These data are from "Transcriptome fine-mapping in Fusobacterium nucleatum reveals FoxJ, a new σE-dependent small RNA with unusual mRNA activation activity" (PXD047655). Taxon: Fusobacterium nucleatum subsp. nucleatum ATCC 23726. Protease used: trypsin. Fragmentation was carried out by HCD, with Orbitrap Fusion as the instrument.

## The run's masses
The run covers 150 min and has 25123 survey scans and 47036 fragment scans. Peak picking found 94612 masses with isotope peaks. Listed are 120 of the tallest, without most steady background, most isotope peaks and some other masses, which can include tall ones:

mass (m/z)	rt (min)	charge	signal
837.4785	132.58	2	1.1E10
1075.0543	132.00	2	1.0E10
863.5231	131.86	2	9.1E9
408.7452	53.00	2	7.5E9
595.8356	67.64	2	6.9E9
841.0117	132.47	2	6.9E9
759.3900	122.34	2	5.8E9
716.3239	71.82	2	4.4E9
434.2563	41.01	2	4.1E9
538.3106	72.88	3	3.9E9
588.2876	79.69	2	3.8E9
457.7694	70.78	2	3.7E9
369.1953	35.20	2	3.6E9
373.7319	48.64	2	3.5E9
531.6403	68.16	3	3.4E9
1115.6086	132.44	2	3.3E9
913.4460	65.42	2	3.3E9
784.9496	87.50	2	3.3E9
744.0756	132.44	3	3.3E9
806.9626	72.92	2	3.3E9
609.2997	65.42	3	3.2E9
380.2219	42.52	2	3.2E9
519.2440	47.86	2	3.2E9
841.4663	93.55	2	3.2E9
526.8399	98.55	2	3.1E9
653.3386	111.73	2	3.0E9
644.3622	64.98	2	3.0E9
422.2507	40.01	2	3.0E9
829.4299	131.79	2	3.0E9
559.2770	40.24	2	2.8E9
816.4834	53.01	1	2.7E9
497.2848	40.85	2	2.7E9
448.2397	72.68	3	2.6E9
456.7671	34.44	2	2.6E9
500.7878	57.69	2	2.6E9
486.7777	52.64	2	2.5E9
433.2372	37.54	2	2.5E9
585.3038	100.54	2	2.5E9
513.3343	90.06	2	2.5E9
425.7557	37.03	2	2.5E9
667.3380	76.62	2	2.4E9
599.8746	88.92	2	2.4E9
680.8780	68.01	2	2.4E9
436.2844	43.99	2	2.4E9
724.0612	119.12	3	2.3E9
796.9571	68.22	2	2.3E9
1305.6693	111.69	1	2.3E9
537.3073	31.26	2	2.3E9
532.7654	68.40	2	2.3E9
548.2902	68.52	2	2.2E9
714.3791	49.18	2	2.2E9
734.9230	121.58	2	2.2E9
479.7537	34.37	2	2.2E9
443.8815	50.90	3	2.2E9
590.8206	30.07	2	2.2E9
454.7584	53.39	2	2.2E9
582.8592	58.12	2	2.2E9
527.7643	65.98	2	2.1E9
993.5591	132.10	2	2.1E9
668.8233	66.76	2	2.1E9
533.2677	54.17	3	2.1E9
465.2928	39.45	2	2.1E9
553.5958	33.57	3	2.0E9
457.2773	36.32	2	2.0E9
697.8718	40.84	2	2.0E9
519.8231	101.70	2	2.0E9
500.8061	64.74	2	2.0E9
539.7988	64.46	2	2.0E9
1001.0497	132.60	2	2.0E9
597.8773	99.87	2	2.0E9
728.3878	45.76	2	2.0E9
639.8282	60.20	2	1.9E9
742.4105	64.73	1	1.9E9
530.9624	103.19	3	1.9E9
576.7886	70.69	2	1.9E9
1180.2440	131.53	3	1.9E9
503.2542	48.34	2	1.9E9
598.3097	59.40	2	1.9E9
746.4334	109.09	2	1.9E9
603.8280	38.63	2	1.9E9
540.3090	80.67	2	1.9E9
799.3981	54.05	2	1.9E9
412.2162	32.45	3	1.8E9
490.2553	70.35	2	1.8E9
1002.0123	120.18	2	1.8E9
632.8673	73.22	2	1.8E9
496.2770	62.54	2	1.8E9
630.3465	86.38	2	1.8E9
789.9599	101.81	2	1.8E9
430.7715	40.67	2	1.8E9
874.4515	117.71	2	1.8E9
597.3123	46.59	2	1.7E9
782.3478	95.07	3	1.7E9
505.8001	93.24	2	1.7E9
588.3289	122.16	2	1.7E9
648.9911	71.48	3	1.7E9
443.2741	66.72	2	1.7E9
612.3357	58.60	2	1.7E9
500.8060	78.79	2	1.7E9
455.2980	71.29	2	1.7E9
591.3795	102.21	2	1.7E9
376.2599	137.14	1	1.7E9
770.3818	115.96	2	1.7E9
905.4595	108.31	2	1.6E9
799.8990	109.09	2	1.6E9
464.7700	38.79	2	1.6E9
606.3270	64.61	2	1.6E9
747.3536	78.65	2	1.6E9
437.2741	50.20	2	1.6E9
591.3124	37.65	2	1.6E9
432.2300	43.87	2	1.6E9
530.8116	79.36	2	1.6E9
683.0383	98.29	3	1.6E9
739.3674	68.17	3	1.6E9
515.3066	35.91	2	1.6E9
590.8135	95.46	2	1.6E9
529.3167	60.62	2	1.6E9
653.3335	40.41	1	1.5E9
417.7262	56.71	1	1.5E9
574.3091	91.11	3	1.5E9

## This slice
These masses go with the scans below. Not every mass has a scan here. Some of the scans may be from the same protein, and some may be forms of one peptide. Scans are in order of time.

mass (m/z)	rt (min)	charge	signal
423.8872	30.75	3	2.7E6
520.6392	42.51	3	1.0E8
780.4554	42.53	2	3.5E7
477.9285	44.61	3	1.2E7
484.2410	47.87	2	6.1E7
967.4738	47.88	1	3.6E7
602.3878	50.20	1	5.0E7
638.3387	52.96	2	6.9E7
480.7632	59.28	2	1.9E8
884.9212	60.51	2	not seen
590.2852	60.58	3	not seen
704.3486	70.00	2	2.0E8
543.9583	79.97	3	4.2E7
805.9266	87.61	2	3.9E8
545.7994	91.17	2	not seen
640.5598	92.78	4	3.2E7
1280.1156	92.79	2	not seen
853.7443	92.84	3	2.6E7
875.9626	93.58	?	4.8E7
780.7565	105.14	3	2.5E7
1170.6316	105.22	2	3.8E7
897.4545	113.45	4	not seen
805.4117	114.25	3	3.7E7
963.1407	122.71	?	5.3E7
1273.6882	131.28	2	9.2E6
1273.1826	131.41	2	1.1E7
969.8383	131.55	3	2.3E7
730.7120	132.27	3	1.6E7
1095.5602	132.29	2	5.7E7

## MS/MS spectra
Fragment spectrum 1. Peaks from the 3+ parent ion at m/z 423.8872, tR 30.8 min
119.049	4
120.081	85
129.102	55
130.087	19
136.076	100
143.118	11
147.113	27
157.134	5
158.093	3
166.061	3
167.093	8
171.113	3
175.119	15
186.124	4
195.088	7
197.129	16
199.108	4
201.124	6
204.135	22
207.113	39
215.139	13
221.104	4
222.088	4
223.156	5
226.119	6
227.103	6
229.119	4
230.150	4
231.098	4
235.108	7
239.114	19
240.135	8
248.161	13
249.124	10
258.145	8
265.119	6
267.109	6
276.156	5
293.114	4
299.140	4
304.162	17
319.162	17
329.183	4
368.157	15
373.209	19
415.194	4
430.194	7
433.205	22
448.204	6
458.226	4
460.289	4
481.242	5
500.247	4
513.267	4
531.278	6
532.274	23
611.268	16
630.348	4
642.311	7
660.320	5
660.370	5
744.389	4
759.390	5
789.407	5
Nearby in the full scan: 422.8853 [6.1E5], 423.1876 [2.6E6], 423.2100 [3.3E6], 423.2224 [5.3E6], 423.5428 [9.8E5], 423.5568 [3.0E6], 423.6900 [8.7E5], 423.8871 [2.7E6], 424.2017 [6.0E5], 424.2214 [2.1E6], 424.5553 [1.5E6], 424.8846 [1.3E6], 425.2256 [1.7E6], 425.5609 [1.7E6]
Peptide: THELEKVEER (prob. 0.99)
Fragment assignments: y1 = 175.119; y2 = 304.162; y3 = 433.205; y4 = 532.274; y5 = 660.370; y6 = 789.407; b2 = 239.114; b3 = 368.157; b4 = 481.242; y1-NH3 = 158.093; y3-H2O = 415.194; b2-H2O = 221.104

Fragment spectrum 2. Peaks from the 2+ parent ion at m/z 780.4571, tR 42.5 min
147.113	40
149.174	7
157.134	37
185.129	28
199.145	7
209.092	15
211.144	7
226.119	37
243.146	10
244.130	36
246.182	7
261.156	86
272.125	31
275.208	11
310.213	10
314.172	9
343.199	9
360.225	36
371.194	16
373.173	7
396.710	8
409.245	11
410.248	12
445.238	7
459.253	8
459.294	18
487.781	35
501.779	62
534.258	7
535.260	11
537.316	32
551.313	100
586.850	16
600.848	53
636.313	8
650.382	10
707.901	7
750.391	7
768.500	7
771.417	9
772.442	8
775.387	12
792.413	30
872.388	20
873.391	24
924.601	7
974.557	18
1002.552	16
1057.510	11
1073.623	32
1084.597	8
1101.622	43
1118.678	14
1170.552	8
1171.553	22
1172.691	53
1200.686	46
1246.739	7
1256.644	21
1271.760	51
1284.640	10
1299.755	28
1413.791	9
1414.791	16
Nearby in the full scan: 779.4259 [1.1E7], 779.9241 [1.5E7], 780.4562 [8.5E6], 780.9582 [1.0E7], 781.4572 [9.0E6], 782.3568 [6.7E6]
Peptide: ALEQGHRPIVVVNK (prob. 0.99)
Fragment assignments: y1 = 147.113; y2 = 261.156; y3 = 360.225; y4 = 459.294; y7 = 768.500; y8 = 924.601; y10 = 1118.678; y11 = 1246.739; b2 = 185.129; b3 = 314.172; b6 = 636.313; b7 = 792.413; b7(2+) = 396.710; b8(2+) = 445.238; b9 = 1002.552; b9(2+) = 501.779; b10 = 1101.622; b10(2+) = 551.313; b11 = 1200.686; b11(2+) = 600.848; b12 = 1299.755; b12(2+) = 650.382; b13 = 1413.791; y2-H2O = 243.146; y2-NH3 = 244.130; y3-NH3 = 343.199; b7-NH3 = 775.387; b10-NH3 = 1084.597; a2 = 157.134; a9 = 974.557; a10 = 1073.623; a11 = 1172.691; a12 = 1271.760; internal-VV = 199.145; internal-PI = 211.144; internal-PIV = 310.213; internal-LEQ = 371.194

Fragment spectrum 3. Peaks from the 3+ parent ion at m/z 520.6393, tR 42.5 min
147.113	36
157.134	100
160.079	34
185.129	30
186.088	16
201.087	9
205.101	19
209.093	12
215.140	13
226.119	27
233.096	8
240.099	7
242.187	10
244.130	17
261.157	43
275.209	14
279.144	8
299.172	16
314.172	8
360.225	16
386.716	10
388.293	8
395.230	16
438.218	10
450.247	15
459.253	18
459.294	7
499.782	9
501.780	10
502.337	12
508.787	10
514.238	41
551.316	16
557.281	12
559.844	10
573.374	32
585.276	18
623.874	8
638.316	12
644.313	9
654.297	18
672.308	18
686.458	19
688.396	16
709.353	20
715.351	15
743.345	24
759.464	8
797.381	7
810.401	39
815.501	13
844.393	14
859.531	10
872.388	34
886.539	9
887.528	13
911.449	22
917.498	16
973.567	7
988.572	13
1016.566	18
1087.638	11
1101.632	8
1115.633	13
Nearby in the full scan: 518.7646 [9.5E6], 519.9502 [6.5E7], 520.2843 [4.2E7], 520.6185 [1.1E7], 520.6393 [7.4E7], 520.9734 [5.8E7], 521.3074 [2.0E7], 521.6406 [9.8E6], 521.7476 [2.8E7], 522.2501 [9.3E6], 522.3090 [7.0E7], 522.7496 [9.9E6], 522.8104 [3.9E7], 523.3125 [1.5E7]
The same neutral mass as scan 2, in a different charge state and at about the same time. The peaks in common include scan 2's b2, b3, b9(2+), b10(2+), y1, y2, y3 and y4.
Peptide: ALEQGHRPIVVVNK (prob. 0.99)
Fragment assignments: y1 = 147.113; y2 = 261.157; y3 = 360.225; y4 = 459.294; y10(2+) = 559.844; y11(2+) = 623.874; y12(2+) = 688.396; b2 = 185.129; b3 = 314.172; b9(2+) = 501.780; b10(2+) = 551.316; y2-NH3 = 244.130; a2 = 157.134
Probably mixed in: ERNNASAEIANLKK, 3+, precursor 519.95. Ions: y2 = 275.209; y3 = 388.293; y4 = 502.337; b4 = 514.238; y5 = 573.374; b5 = 585.276; b6 = 672.308; y6 = 686.458; b7 = 743.345; y7 = 815.501; b8 = 872.388; y8 = 886.539; y9 = 973.567

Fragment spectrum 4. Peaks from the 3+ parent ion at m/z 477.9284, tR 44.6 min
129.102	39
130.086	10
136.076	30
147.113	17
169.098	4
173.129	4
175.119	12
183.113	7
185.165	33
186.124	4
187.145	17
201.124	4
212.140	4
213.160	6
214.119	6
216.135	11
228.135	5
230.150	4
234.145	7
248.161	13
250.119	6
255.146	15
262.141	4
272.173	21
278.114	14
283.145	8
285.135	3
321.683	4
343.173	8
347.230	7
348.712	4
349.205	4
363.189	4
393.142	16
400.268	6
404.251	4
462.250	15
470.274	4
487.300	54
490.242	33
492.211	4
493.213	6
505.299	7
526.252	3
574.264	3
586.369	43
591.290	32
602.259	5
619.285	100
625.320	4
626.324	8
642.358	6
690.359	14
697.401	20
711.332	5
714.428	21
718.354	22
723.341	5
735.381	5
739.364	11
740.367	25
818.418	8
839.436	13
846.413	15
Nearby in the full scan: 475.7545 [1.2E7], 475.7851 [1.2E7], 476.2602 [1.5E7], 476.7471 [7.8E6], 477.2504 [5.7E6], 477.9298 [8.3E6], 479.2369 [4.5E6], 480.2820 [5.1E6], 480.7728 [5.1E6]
Peptide: REGFEVQVSKPR (prob. 0.99)
Fragment assignments: y1 = 175.119; y2 = 272.173; y3 = 400.268; y4 = 487.300; y5 = 586.369; y6 = 714.428; b3 = 343.173; b4 = 490.242; b5 = 619.285; b6 = 718.354; b7 = 846.413; y2-NH3 = 255.146; y4-NH3 = 470.274; y6-NH3 = 697.401; y6-H2O(2+) = 348.712; y6-NH3(2+) = 349.205; b5-NH3 = 602.259; a4 = 462.250; a5 = 591.290; a6 = 690.359; a7 = 818.418; internal-SK = 216.135; internal-VQ = 228.135
Probably mixed in: TLNVYTDK, 2+, precursor 477.25. Ions: y1 = 147.113; y2 = 262.141; y3 = 363.189; y4 = 526.252; y5 = 625.320; y6 = 739.364

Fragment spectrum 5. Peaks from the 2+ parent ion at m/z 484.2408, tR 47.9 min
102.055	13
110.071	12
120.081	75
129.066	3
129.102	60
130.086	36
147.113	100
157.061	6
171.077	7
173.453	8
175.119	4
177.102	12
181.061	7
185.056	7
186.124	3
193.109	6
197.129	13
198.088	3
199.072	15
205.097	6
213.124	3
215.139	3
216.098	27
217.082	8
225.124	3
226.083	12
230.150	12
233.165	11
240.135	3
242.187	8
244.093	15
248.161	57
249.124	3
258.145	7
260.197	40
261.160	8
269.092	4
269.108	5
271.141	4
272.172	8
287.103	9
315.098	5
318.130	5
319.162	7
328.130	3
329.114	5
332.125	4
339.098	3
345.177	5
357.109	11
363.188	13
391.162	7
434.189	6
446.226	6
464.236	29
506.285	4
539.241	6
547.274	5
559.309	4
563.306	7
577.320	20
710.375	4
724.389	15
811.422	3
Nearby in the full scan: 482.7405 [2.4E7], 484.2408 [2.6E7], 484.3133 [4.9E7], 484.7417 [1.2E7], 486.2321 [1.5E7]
Peptide: NEFLTDTK (prob. 0.99)
Fragment assignments: y1 = 147.113; y2 = 248.161; y3 = 363.188; y4 = 464.236; y5 = 577.320; y6 = 724.389; b2 = 244.093; b3 = 391.162; y1-H2O = 129.102; y1-NH3 = 130.086; y2-H2O = 230.150; y3-H2O = 345.177; y4-H2O = 446.226; y5-H2O = 559.309; b2-H2O = 226.083; a2 = 216.098; internal-LT-H2O = 197.129; internal-TD-H2O = 199.072; internal-LT = 215.139; internal-TD = 217.082; internal-FL-CO = 233.165; internal-FL = 261.160; internal-TDT = 318.130; imm E = 102.055; imm F = 120.081

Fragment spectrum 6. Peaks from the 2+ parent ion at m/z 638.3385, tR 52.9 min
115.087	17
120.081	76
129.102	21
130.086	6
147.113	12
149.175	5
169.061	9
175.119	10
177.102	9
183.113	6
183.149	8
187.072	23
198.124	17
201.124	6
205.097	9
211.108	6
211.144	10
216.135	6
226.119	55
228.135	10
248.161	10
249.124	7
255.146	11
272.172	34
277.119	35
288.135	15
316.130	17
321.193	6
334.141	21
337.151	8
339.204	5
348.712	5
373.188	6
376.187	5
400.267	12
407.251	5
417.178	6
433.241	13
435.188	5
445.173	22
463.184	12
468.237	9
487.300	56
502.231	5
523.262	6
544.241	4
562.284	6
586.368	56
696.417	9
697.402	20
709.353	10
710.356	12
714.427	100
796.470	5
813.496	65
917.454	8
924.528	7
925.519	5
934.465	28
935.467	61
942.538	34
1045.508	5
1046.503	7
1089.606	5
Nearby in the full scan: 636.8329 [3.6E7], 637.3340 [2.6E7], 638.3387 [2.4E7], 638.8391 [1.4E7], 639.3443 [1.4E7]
Relative to scan 4, the neutral mass is about 156.10 Da lighter. The peaks in common include that scan's y1, y2, y3, y4, y5 and y6. Shifted by that mass: scan 4's b3 to 187.072 (b2 here), b4 to 334.141 (b3 here), b5 to 463.184 (b4 here).
Peptide: EGFEVQVSKPR (prob. 0.99)
Fragment assignments: y1 = 175.119; y2 = 272.172; y3 = 400.267; y4 = 487.300; y5 = 586.368; y6 = 714.427; y7 = 813.496; y7(2+) = 407.251; y8 = 942.538; y9 = 1089.606; b2 = 187.072; b3 = 334.141; b4 = 463.184; y2-NH3 = 255.146; y6-H2O = 696.417; y6-NH3 = 697.402; y6-H2O(2+) = 348.712; y7-NH3 = 796.470; y8-H2O = 924.528; y8-NH3 = 925.519; b2-H2O = 169.061; b3-H2O = 316.130; b4-H2O = 445.173; b5-H2O = 544.241; a4 = 435.188; internal-GF-CO = 177.102; internal-SK-H2O = 198.124; internal-GF = 205.097; internal-SK = 216.135; internal-VQ = 228.135; internal-FE-CO = 249.124; internal-FE = 277.119; internal-FEV = 376.187; imm F = 120.081
Probably mixed in: IPQPQFEGQTK, 2+, precursor 636.83. Ions: y1 = 147.113; b2 = 211.144; y2 = 248.161; b3 = 339.204; y4 = 433.241; y5 = 562.284; y6 = 709.353; y8 = 934.465

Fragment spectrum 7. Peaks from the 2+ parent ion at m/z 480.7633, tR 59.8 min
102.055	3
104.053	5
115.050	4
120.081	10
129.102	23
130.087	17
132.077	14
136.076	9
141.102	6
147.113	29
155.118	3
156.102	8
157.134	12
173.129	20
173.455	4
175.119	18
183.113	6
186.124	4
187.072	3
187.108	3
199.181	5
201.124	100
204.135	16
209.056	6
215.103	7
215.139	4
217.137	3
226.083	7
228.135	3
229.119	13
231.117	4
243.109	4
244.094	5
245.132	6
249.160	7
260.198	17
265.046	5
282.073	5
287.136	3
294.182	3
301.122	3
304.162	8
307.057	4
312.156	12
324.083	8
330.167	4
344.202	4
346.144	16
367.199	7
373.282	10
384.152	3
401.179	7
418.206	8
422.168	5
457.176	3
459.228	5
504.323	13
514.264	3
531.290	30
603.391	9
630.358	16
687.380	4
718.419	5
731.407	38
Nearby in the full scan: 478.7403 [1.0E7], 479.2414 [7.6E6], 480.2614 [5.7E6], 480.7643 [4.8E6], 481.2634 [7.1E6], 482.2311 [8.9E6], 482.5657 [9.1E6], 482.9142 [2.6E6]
Peptide: NQDVMLIK (prob. 0.98)
Fragment assignments: y1 = 147.113; y2 = 260.198; y3 = 373.282; y4 = 504.323; y5 = 603.391; y6 = 718.419; b2 = 243.109; y1-H2O = 129.102; y1-NH3 = 130.087; b2-NH3 = 226.083; imm M = 104.053
Probably mixed in: DITVLNER, 2+, precursor 480.26. Ions: y1 = 175.119; b2 = 229.119; y2 = 304.162; b3 = 330.167; y3 = 418.206; y4 = 531.290; y5 = 630.358; y6 = 731.407

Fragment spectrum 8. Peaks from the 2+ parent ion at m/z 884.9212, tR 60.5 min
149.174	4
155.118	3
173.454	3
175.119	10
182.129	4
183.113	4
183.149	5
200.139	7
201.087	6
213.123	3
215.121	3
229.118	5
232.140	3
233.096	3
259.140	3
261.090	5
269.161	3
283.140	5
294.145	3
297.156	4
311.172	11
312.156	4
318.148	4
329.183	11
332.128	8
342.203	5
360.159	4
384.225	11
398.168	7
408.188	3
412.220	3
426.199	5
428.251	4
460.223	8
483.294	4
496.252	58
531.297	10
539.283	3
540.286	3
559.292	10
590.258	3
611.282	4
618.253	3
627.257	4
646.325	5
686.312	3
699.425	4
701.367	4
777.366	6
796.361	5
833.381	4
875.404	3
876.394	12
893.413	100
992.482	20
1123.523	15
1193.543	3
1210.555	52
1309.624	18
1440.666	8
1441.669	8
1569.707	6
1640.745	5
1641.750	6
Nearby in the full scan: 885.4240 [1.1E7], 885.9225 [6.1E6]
Peptide: KAEMVSMVPGQDGYTR (prob. 0.99)
Fragment assignments: y1 = 175.119; y4 = 496.252; y5 = 611.282; y7 = 796.361; y8 = 893.413; y9 = 992.482; y10 = 1123.523; y11 = 1210.555; y12 = 1309.624; y13 = 1440.666; y14 = 1569.707; y15 = 1640.745; b2 = 200.139; b3 = 329.183; b4 = 460.223; b5 = 559.292; b6 = 646.325; b7 = 777.366; y2-NH3 = 259.140; y8-H2O = 875.404; b2-H2O = 182.129; b2-NH3 = 183.113; b3-H2O = 311.172; b3-NH3 = 312.156; a5 = 531.297; internal-AE = 201.087; internal-EM-CO = 233.096; internal-EM = 261.090; internal-PGQ = 283.140; internal-MVS = 318.148; internal-AEM = 332.128; internal-EMV = 360.159; internal-PGQD = 398.168; internal-PGQDGY = 618.253; y13 M+1 = 1441.669; y15 M+1 = 1641.750

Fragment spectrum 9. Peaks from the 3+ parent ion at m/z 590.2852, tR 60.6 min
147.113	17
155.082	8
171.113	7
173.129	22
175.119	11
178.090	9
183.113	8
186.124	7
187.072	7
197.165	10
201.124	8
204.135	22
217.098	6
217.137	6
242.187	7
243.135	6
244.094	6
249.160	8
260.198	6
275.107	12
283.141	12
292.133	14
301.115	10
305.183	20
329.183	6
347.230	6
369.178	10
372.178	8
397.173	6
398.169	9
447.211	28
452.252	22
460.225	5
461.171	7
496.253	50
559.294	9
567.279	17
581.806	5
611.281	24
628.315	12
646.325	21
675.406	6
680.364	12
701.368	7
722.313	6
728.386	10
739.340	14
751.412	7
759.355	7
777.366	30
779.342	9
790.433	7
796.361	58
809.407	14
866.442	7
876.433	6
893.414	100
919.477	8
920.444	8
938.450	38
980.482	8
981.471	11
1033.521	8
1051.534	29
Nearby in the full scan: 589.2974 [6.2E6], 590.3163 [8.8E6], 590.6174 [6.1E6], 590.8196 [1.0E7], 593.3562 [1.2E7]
Same neutral mass as scan 8, in a different charge state and at about the same time. Shared peaks include that scan's b5, b6, b7, y1, y4, y5, y7 and y8.
Peptide: KAEMVSMVPGQDGYTR (prob. 0.99)
Fragment assignments: y1 = 175.119; y4 = 496.253; y5 = 611.281; y6 = 739.340; y7 = 796.361; y8 = 893.414; y8(2+) = 447.211; b3 = 329.183; b4 = 460.225; b5 = 559.294; b6 = 646.325; b7 = 777.366; b8 = 876.433; y6-NH3 = 722.313; y7-NH3 = 779.342; b2-NH3 = 183.113; b6-H2O = 628.315; b7-H2O = 759.355; internal-PG = 155.082; internal-QD = 244.094; internal-PGQ = 283.141; internal-GQD = 301.115; internal-PGQD = 398.169
Probably mixed in: KLEEIDFTGK, 2+, precursor 590.32. Ions: y1 = 147.113; y2 = 204.135; b2 = 242.187; y3 = 305.183; y4 = 452.252; y5 = 567.279; y6 = 680.364; b6 = 728.386; y7 = 809.407; y8 = 938.450; b9 = 1033.521; y9 = 1051.534

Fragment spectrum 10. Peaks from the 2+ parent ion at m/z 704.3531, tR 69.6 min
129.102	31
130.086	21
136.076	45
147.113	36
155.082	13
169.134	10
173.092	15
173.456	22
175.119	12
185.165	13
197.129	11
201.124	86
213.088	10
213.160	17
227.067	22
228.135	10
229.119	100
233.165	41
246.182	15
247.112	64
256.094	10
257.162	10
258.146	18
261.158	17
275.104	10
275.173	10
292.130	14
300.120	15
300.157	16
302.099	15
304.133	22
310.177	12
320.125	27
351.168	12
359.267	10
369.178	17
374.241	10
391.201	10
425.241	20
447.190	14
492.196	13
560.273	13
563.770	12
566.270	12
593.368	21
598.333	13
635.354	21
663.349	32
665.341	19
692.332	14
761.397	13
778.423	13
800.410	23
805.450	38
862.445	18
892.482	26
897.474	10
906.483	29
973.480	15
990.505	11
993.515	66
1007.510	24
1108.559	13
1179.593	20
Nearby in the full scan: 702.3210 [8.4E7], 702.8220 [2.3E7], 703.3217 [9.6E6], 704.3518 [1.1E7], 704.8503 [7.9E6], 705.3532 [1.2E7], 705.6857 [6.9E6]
Peptide: VEATDSPDSFIVK (prob. 0.99)
Fragment assignments: y1 = 147.113; y2 = 246.182; y3 = 359.267; y5 = 593.368; y7 = 805.450; y8 = 892.482; y9 = 1007.510; y10 = 1108.559; y11 = 1179.593; b2 = 229.119; b3 = 300.157; y1-H2O = 129.102; y1-NH3 = 130.086; a2 = 201.124; internal-DSP = 300.120; internal-PDSF = 447.190; internal-PDSFI = 560.273
Probably mixed in: DGFVQTYSHLGGK, 2+, precursor 704.85. Ions: y3 = 261.158; b3 = 320.125; y4 = 374.241; y6 = 598.333; y7 = 761.397; y8 = 862.445; y9 = 990.505

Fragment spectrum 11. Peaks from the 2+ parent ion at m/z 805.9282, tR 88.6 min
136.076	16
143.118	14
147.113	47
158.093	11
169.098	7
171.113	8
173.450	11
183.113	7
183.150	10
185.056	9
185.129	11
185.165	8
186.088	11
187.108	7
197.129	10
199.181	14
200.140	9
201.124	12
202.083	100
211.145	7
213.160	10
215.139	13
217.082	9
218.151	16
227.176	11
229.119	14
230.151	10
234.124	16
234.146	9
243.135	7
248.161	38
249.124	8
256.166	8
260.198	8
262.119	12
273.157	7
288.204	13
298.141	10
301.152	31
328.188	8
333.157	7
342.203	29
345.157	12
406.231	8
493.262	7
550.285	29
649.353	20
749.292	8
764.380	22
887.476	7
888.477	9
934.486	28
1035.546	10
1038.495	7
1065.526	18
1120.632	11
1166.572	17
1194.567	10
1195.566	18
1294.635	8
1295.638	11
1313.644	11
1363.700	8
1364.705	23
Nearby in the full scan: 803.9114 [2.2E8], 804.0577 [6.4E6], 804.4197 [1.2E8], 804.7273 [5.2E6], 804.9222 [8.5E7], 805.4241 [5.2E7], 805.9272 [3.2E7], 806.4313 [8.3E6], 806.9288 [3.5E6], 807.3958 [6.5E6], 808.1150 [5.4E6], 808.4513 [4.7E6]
Relative to scan 5, this peptide measures about 643.37 Da heavier. The peaks in common include scan 5's y1 and y2. Shifted by that mass: that scan's b2 to 887.476 (b8 here).
Peptide: GLIGFRNEFLTDTK (prob. 0.90)
Fragment assignments: y1 = 147.113; y2 = 248.161; b2 = 171.113; b8 = 887.476; b12 = 1363.700; y2-H2O = 230.151; a2 = 143.118

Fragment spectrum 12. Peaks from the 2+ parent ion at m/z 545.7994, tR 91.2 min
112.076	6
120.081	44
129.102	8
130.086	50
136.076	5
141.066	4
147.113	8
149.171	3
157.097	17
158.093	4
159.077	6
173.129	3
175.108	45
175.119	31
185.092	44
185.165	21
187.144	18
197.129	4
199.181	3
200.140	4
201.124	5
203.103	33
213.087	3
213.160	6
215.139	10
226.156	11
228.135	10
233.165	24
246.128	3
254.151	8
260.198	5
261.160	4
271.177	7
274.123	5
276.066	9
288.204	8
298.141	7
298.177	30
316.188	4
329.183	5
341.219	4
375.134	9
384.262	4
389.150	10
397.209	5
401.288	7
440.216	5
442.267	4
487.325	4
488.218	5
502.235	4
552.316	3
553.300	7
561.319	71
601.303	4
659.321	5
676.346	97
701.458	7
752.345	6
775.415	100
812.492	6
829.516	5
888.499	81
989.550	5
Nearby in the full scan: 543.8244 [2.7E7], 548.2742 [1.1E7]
Peptide: TTLVDC[Carbamidomethyl]LLR (prob. 0.99)
Fragment assignments: y1 = 175.119; y2 = 288.204; y3 = 401.288; y4 = 561.319; y5 = 676.346; y6 = 775.415; y7 = 888.499; y8 = 989.550; b2 = 203.103; b3 = 316.188; y1-NH3 = 158.093; y2-NH3 = 271.177; y3-NH3 = 384.262; y5-NH3 = 659.321; b2-H2O = 185.092; b3-H2O = 298.177; a2 = 175.108; internal-LV-CO = 185.165; internal-TL-CO = 187.144; internal-TL-H2O = 197.129; internal-LV = 213.160; internal-TL = 215.139; internal-C[Carbamidomethyl]L-CO = 246.128; internal-C[Carbamidomethyl]L = 274.123; internal-DC[Carbamidomethyl] = 276.066; internal-VDC[Carbamidomethyl] = 375.134; internal-DC[Carbamidomethyl]L = 389.150; internal-LVDC[Carbamidomethyl] = 488.218; internal-DC[Carbamidomethyl]LL = 502.235

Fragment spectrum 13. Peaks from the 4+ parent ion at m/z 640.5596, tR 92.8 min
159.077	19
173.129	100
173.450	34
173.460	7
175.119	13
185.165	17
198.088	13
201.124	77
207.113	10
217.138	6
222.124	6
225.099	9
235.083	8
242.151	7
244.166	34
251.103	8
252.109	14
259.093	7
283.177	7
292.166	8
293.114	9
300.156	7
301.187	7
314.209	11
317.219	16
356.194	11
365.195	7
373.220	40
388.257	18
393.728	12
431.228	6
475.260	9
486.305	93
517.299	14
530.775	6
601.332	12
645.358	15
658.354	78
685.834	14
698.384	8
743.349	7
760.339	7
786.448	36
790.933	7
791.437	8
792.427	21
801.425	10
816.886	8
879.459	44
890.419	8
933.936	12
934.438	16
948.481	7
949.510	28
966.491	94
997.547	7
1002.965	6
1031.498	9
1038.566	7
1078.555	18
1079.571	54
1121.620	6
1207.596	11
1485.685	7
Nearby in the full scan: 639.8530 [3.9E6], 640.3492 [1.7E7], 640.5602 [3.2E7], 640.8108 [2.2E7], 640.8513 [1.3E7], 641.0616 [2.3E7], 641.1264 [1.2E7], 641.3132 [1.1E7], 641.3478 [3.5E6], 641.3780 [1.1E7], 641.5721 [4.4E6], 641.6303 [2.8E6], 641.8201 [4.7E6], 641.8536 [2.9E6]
Peptide: GTGILNHSFFDYEEYKGDIPTR (prob. 0.99)
Fragment assignments: y1 = 175.119; y3 = 373.220; y4 = 486.305; y5 = 601.332; y6 = 658.354; y7 = 786.448; y7(2+) = 393.728; y8 = 949.510; y8(2+) = 475.260; y9 = 1078.555; y10 = 1207.596; y11(2+) = 685.834; y12 = 1485.685; y12(2+) = 743.349; y13(2+) = 816.886; y14(2+) = 890.419; y15(2+) = 933.936; b2 = 159.077; y3-NH3 = 356.194; y5-H2O(2+) = 292.166; y9-H2O(2+) = 530.775; b3-H2O = 198.088; internal-LNH = 365.195; y15(2+) M+1 = 934.438
Probably mixed in: SLLSSFQEAGIK, 2+, precursor 640.35. Ions: b2 = 201.124; b3 = 314.209; y3 = 317.219; y4 = 388.257; y5 = 517.299; y6 = 645.358; y7 = 792.427; y8 = 879.459; y9 = 966.491; y10 = 1079.571

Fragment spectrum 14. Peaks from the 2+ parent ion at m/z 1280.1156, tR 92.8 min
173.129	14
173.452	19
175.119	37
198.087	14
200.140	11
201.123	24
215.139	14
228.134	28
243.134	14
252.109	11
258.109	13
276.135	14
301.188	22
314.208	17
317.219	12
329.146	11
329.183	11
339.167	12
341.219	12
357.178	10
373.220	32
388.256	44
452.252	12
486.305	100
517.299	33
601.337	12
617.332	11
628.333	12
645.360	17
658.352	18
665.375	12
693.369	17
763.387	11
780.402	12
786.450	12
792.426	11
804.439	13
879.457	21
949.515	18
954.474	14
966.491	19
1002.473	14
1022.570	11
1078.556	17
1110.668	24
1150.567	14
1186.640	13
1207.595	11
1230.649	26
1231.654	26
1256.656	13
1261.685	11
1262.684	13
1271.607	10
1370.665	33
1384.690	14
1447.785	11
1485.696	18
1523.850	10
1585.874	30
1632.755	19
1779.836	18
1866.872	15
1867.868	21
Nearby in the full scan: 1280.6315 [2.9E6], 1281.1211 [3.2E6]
The same neutral mass as scan 13, at another charge and at about the same time. Shared peaks include that scan's y4, y5, y6, y7, y8, y9, y10 and y12.
Peptide: GTGILNHSFFDYEEYKGDIPTR (prob. 0.99)
Fragment assignments: y1 = 175.119; y3 = 373.220; y4 = 486.305; y5 = 601.337; y6 = 658.352; y7 = 786.450; y8 = 949.515; y9 = 1078.556; y10 = 1207.595; y11 = 1370.665; y12 = 1485.696; y13 = 1632.755; y14 = 1779.836; y15 = 1866.872; y16(2+) = 1002.473; b4 = 329.183; b7 = 693.369; b8 = 780.402; b3-H2O = 198.087; a4 = 301.188; a7 = 665.375; parent-NH3(2+) = 1271.607; internal-ILN = 341.219; y15 M+1 = 1867.868

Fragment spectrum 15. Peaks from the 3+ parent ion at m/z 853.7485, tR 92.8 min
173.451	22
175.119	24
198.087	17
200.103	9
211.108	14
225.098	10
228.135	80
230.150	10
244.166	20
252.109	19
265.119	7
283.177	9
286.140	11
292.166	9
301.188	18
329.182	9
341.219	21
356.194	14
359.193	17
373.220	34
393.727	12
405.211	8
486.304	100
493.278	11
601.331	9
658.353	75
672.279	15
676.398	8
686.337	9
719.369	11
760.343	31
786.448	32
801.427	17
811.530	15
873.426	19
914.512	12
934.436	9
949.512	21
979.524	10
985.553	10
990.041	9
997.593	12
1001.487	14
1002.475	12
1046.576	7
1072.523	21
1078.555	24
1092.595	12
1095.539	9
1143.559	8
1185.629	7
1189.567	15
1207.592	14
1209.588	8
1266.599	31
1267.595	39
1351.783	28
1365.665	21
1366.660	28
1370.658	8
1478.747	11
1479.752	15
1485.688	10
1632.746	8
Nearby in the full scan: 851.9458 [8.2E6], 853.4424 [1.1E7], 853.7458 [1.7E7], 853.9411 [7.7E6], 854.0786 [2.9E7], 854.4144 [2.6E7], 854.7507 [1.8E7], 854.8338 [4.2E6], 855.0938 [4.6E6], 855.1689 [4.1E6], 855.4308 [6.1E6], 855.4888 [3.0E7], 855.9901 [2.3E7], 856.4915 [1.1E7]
The same neutral mass as scan 14, at another charge and at about the same time. The peaks in common include that scan's y6, y7, y8, y9, y10, y11, y12 and y13.
Peptide: GTGILNHSFFDYEEYKGDIPTR (prob. 0.90)
Fragment assignments: y1 = 175.119; y3 = 373.220; y4 = 486.304; y5 = 601.331; y6 = 658.353; y7 = 786.448; y7(2+) = 393.727; y8 = 949.512; y9 = 1078.555; y10 = 1207.592; y11 = 1370.658; y12 = 1485.688; y13 = 1632.746; b4 = 329.182; b11 = 1189.567; y3-NH3 = 356.194; y5-H2O(2+) = 292.166; b3-H2O = 198.087; a4 = 301.188; internal-GDI = 286.140; internal-ILN = 341.219

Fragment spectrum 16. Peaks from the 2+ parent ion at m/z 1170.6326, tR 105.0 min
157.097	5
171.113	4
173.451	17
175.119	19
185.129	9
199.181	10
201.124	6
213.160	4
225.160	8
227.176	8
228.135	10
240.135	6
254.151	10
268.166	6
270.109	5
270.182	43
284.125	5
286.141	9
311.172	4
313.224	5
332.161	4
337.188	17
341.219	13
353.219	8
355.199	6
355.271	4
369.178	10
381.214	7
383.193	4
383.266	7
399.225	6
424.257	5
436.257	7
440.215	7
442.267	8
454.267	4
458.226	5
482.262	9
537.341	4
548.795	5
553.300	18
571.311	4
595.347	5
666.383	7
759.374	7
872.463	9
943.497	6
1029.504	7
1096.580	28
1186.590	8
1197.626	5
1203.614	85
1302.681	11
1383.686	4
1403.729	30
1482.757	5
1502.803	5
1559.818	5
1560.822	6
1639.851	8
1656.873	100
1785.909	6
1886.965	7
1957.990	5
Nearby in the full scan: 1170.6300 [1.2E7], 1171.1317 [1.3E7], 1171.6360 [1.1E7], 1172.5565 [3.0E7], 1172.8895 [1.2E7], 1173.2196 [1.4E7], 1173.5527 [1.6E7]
Peptide: GVLIATEPGVTVPYALNNLQDR (prob. 0.99)
Fragment assignments: y1 = 175.119; y6 = 759.374; y7 = 872.463; y8 = 943.497; y10 = 1203.614; y11 = 1302.681; y12 = 1403.729; y13 = 1502.803; y14 = 1559.818; y15 = 1656.873; y16 = 1785.909; y17 = 1886.965; y18 = 1957.990; b2 = 157.097; b3 = 270.182; b4 = 383.266; y10-NH3 = 1186.590; y15-NH3 = 1639.851; b6-H2O = 537.341; b7-H2O = 666.383; a4 = 355.271; internal-IA = 185.129; internal-LI-CO = 199.181; internal-VT = 201.124; internal-VL = 213.160; internal-LI = 227.176; internal-LN = 228.135; internal-PGV = 254.151; internal-EPG = 284.125; internal-PYA = 332.161; internal-PGVT = 355.199; internal-EPGV = 383.193; internal-PGVTV = 454.267; y14 M+1 = 1560.822

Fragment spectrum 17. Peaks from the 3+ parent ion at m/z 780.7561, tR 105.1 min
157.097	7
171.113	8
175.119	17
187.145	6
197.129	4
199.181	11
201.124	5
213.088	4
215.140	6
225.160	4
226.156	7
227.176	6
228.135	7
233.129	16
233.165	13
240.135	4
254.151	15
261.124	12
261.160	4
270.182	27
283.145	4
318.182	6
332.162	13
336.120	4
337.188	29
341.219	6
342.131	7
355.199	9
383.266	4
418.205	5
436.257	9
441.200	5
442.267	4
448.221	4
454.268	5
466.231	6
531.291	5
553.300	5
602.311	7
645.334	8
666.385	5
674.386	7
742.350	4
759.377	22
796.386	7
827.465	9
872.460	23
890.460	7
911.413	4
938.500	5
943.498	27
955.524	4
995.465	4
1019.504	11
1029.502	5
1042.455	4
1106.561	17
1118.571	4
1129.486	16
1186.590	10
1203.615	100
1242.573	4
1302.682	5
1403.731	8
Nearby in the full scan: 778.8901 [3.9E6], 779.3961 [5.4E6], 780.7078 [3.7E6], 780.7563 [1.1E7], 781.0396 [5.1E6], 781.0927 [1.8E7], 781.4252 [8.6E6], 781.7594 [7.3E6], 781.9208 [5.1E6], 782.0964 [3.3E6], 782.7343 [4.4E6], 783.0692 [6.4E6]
Same neutral mass as scan 16, in a different charge state and at about the same time. The peaks in common include that scan's b4, y1, y6, y7, y8, y10, y11 and y12.
Peptide: GVLIATEPGVTVPYALNNLQDR (prob. 0.99)
Fragment assignments: y1 = 175.119; y3 = 418.205; y4 = 531.291; y5 = 645.334; y6 = 759.377; y7 = 872.460; y8 = 943.498; y9 = 1106.561; y10 = 1203.615; y10(2+) = 602.311; y11 = 1302.682; y12 = 1403.731; b2 = 157.097; b3 = 270.182; b4 = 383.266; y6-NH3 = 742.350; y10-NH3 = 1186.590; b7-H2O = 666.385; internal-VP = 197.129; internal-LI-CO = 199.181; internal-VT = 201.124; internal-LI = 227.176; internal-LN = 228.135; internal-PY-CO = 233.129; internal-PGV = 254.151; internal-PY = 261.124; internal-PYA = 332.162; internal-PGVT = 355.199; internal-PGVTV = 454.268

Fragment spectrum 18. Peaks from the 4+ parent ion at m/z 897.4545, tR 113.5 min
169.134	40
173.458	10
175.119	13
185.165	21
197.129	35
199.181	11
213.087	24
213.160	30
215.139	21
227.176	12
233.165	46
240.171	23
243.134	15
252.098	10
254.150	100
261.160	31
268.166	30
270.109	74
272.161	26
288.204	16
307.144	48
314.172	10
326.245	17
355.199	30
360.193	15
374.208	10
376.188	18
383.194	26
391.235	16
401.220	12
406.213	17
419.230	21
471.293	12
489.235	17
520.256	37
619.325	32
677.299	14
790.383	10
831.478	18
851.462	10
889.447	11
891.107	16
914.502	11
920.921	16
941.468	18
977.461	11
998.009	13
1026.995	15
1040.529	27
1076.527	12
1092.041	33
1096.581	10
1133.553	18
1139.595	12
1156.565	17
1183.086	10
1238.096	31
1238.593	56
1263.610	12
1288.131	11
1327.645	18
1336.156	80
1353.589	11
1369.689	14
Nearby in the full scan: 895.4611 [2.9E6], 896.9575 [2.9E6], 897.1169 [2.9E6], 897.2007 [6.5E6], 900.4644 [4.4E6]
Peptide: GTLFLDP[Oxidation]GVPVYEGMIVGEHNRENDLVVNVC[Carbamidomethyl]K (prob. 0.90)
Fragment assignments: y2 = 307.144; y3 = 406.213; y4 = 520.256; y5 = 619.325; y7 = 831.478; y16(2+) = 941.468; y17(2+) = 998.009; y19(2+) = 1092.041; y20(2+) = 1156.565; y21(2+) = 1238.096; y23(2+) = 1336.156; y23(3+) = 891.107; b3 = 272.161; b4 = 419.230; y13-NH3(2+) = 790.383; y23-NH3(2+) = 1327.645; b3-H2O = 254.150; b4-H2O = 401.220; a4 = 391.235; internal-PVY = 360.193; internal-FLD = 376.188; internal-FLDP[Oxidation] = 489.235; internal-PVYEGM = 677.299; y21(2+) M+1 = 1238.593

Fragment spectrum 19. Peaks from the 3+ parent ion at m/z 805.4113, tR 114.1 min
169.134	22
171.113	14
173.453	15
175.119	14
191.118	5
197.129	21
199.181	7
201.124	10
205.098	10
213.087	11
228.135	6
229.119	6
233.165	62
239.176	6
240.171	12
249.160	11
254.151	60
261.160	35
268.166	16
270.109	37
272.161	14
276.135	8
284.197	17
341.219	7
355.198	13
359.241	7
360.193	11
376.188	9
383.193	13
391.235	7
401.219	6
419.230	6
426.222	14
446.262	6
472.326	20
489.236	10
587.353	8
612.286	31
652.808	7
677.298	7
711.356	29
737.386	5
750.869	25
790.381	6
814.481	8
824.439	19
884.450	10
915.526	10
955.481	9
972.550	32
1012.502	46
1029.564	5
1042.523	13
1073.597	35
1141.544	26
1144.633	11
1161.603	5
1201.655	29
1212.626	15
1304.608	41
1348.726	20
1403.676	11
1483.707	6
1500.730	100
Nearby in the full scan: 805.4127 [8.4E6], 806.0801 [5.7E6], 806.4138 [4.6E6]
Peptide: GTLFLDPGIPVYEGMIVGEHNR (prob. 0.99)
Fragment assignments: y1 = 175.119; y3 = 426.222; y5 = 612.286; y6 = 711.356; y7 = 824.439; y8 = 955.481; y9 = 1012.502; y10 = 1141.544; y11 = 1304.608; y11(2+) = 652.808; y12 = 1403.676; y13 = 1500.730; y13(2+) = 750.869; y16(2+) = 884.450; b3 = 272.161; b4 = 419.230; y13-NH3 = 1483.707; b3-H2O = 254.151; b4-H2O = 401.219; a4 = 391.235; internal-PV-CO = 169.134; internal-GI = 171.113; internal-PV = 197.129; internal-LD-CO = 201.124; internal-DP = 213.087; internal-LD = 229.119; internal-LF-CO = 233.165; internal-LF = 261.160; internal-PGI = 268.166; internal-DPG = 270.109; internal-PVY = 360.193; internal-FLD = 376.188; internal-LDPG = 383.193; internal-PVYE = 489.236; internal-PVYEGM = 677.298

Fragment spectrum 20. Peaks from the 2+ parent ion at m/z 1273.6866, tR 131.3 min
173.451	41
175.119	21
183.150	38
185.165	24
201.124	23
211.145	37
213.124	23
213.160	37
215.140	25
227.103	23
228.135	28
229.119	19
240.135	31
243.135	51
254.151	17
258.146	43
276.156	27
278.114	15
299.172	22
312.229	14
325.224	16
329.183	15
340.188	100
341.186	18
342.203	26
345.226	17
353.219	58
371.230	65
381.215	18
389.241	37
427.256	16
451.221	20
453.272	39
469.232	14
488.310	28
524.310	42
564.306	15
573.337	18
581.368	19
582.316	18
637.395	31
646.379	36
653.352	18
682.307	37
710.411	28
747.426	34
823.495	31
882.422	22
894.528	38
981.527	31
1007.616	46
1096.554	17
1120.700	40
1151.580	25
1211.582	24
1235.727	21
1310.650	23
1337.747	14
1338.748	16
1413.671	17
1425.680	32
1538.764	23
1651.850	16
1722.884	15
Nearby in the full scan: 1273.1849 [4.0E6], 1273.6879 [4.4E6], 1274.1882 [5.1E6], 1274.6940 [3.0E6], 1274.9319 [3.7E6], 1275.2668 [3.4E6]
Peptide: KLEPIELALIDVDDSFTGTVIEK via the M+1 peak (prob. 0.99)
Fragment assignments: y2 = 276.156; y3 = 389.241; y4 = 488.310; y6 = 646.379; y7 = 747.426; y9 = 981.527; y10 = 1096.554; y11 = 1211.582; y12 = 1310.650; y13 = 1425.680; y14 = 1538.764; y16 = 1722.884; b3 = 371.230; b5 = 581.368; b6 = 710.411; b7 = 823.495; b8 = 894.528; b9 = 1007.616; b10 = 1120.700; b11 = 1235.727; y2-H2O = 258.146; b3-H2O = 353.219; internal-PI-CO = 183.150; internal-VI-CO = 185.165; internal-TV = 201.124; internal-PI = 211.145; internal-VI = 213.160; internal-LE-CO = 215.140; internal-EP = 227.103; internal-ID = 229.119; internal-LE = 243.135; internal-LEP = 340.188; internal-LID = 342.203; internal-IELA = 427.256; internal-LEPI = 453.272; internal-EPIE = 469.232; internal-PIELA = 524.310; internal-PIELAL = 637.395

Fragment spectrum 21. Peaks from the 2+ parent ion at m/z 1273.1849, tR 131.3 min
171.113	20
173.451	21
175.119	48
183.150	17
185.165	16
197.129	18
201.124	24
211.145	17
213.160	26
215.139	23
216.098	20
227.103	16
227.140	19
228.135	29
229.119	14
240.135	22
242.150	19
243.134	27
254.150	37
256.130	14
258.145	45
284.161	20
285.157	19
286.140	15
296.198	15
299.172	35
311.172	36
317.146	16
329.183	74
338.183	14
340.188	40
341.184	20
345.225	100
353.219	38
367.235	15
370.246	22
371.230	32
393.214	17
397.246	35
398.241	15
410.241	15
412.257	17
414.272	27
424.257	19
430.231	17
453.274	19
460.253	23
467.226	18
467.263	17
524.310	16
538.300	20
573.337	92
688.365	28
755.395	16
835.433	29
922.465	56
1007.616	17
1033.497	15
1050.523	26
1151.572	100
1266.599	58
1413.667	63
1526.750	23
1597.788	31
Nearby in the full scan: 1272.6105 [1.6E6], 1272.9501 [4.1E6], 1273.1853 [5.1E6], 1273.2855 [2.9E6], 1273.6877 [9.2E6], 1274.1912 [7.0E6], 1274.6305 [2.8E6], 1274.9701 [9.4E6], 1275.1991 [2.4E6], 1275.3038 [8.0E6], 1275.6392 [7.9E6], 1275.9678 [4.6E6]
Peptide: no reliable match

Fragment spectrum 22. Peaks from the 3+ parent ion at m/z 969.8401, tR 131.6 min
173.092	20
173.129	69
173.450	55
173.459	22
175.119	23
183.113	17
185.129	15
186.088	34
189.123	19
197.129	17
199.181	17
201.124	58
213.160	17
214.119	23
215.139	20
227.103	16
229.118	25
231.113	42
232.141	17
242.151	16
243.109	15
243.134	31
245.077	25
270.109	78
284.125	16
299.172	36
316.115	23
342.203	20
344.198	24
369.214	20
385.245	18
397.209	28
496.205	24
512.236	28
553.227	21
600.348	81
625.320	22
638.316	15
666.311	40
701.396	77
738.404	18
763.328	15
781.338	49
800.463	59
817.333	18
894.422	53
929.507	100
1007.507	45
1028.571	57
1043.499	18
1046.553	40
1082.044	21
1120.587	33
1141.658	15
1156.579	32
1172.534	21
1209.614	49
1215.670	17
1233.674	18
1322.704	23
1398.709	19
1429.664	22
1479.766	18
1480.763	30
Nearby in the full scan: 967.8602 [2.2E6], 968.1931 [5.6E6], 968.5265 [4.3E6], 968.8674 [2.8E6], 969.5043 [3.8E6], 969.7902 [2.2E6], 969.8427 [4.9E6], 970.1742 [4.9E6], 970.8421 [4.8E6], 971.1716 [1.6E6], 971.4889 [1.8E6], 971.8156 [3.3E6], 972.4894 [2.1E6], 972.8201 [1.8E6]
Peptide: KFTLEQALDYIAEDELVEVTPTNIR (prob. 0.90)
Fragment assignments: y1 = 175.119; y5 = 600.348; y6 = 701.396; y7 = 800.463; y8 = 929.507; y9 = 1028.571; y10 = 1141.658; b9 = 1046.553; b10 = 1209.614; b11 = 1322.704; internal-AED = 316.115; internal-ELV = 342.203

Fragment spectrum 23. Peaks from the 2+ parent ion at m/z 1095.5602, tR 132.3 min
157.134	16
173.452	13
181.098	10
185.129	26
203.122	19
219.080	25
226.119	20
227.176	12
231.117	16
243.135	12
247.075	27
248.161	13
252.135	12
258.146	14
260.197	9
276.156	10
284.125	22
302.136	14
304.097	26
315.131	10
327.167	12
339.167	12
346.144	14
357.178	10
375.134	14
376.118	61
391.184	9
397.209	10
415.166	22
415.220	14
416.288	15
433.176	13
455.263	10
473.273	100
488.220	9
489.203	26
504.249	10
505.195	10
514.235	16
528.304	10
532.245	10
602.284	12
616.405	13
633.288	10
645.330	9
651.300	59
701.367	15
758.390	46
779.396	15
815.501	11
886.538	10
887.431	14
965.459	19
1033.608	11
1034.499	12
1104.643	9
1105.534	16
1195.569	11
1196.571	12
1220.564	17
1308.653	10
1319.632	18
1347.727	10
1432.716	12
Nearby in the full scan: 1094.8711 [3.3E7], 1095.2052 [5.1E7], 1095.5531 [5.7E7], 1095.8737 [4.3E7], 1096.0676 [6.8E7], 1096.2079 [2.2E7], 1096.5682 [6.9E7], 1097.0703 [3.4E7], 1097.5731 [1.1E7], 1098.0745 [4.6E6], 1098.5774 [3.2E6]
Peptide: MVDSVLLLVDAFEGPMPQTK (prob. 0.99)
Fragment assignments: y2 = 248.161; y4 = 473.273; y6 = 701.367; y7 = 758.390; y8 = 887.431; y9 = 1034.499; y10 = 1105.534; y11 = 1220.564; y12 = 1319.632; b2 = 231.117; b3 = 346.144; b4 = 433.176; b5 = 532.245; b6 = 645.330; y4-H2O = 455.263; b4-H2O = 415.166; b5-H2O = 514.235; a2 = 203.122; a5 = 504.249; internal-PQ = 226.119; internal-LL = 227.176; internal-EGP = 284.125; internal-VDS = 302.136; internal-PQT = 327.167; internal-DSVL = 415.220
Probably mixed in: IAMGDPTASSSAIAELTNMLLVMGEKPYDEK, 3+, precursor 1094.87. Ions: b2 = 185.129; y2 = 276.156; y3 = 391.184; b5 = 488.220; y5 = 651.300; y6 = 779.396; y8 = 965.459; y10 = 1195.569; y11 = 1308.653

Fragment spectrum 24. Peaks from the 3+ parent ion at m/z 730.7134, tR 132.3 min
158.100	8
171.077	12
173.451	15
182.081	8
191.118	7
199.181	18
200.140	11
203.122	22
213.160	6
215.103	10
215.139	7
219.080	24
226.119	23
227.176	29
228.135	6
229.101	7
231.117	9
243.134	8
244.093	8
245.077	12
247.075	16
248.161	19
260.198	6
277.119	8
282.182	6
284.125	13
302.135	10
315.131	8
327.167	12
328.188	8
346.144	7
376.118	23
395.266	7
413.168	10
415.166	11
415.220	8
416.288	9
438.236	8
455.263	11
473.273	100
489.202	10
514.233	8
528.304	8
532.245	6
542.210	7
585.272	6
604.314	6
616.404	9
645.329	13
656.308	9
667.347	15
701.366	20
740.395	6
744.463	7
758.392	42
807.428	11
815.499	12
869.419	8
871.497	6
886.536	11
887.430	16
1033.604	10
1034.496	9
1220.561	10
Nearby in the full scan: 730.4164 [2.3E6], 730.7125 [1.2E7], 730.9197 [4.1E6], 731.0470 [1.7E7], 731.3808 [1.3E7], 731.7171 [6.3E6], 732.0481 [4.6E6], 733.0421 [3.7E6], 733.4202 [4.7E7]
Same neutral mass as scan 23, at another charge and at about the same time. Recurring here: that scan's b6, y2, y4, y6, y7, y8, y9 and y11.
Peptide: MVDSVLLLVDAFEGPMPQTK (prob. 0.99)
Fragment assignments: y2 = 248.161; y4 = 473.273; y5 = 604.314; y6 = 701.366; y7 = 758.392; y8 = 887.430; y9 = 1034.496; y11 = 1220.561; b2 = 231.117; b3 = 346.144; b5 = 532.245; b6 = 645.329; b8 = 871.497; y4-H2O = 455.263; y4-H2O(2+) = 228.135; y8-H2O = 869.419; b4-H2O = 415.166; b5-H2O = 514.233; a2 = 203.122; internal-LL-CO = 199.181; internal-VL = 213.160; internal-VD = 215.103; internal-PQ = 226.119; internal-LL = 227.176; internal-PM = 229.101; internal-FE = 277.119; internal-EGP = 284.125; internal-VDS = 302.135; internal-PQT = 327.167; internal-LVD = 328.188; internal-DSVL = 415.220
Probably mixed in: DMELIELNEAFAAQSLGVIK, 3+, precursor 731.05. Ions: b2 = 247.075; y2 = 260.198; b3 = 376.118; y4 = 416.288; b4 = 489.202; y6 = 616.404; y7 = 744.463; y8 = 815.499; y9 = 886.536; y10 = 1033.604

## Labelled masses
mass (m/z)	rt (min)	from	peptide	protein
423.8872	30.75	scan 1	THELEKVEER	typA
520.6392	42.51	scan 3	ALEQGHRPIVVVNK	typA
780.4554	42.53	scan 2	ALEQGHRPIVVVNK	typA
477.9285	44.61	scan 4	REGFEVQVSKPR	typA
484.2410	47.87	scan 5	NEFLTDTK	typA
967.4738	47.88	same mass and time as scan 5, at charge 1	NEFLTDTK	typA
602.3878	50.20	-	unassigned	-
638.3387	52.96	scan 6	EGFEVQVSKPR	typA
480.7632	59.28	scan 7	NQDVMLIK	typA
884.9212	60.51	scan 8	KAEMVSMVPGQDGYTR	typA
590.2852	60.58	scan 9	KAEMVSMVPGQDGYTR	typA
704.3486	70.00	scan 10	VEATDSPDSFIVK	typA
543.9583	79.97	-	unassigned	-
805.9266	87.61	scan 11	GLIGFRNEFLTDTK	typA
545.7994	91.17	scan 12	TTLVDC[Carbamidomethyl]LLR	typA
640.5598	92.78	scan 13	GTGILNHSFFDYEEYKGDIPTR	typA
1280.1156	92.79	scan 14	GTGILNHSFFDYEEYKGDIPTR	typA
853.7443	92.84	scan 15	GTGILNHSFFDYEEYKGDIPTR	typA
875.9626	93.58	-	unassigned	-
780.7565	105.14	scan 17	GVLIATEPGVTVPYALNNLQDR	typA
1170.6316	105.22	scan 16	GVLIATEPGVTVPYALNNLQDR	typA
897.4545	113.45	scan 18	GTLFLDP[Oxidation]GVPVYEGMIVGEHNRENDLVVNVC[Carbamidomethyl]K	a variant or close relative of typA
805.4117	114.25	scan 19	GTLFLDPGIPVYEGMIVGEHNR	typA
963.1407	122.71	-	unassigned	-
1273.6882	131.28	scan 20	KLEPIELALIDVDDSFTGTVIEK via the M+1 peak	typA
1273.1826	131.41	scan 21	unassigned	-
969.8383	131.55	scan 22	KFTLEQALDYIAEDELVEVTPTNIR	typA
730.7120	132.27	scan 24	MVDSVLLLVDAFEGPMPQTK	typA
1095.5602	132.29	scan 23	MVDSVLLLVDAFEGPMPQTK	typA

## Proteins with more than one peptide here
- Scans 1, 2, 3, 4, 5, 6, 7, 8, 9, 10, 11, 12, 13, 14, 15, 16, 17, 18, 19, 20, 22, 23 and 24: 17 peptides of Large ribosomal subunit assembly factor BipA (typA, D5RAP1) or of its close relatives.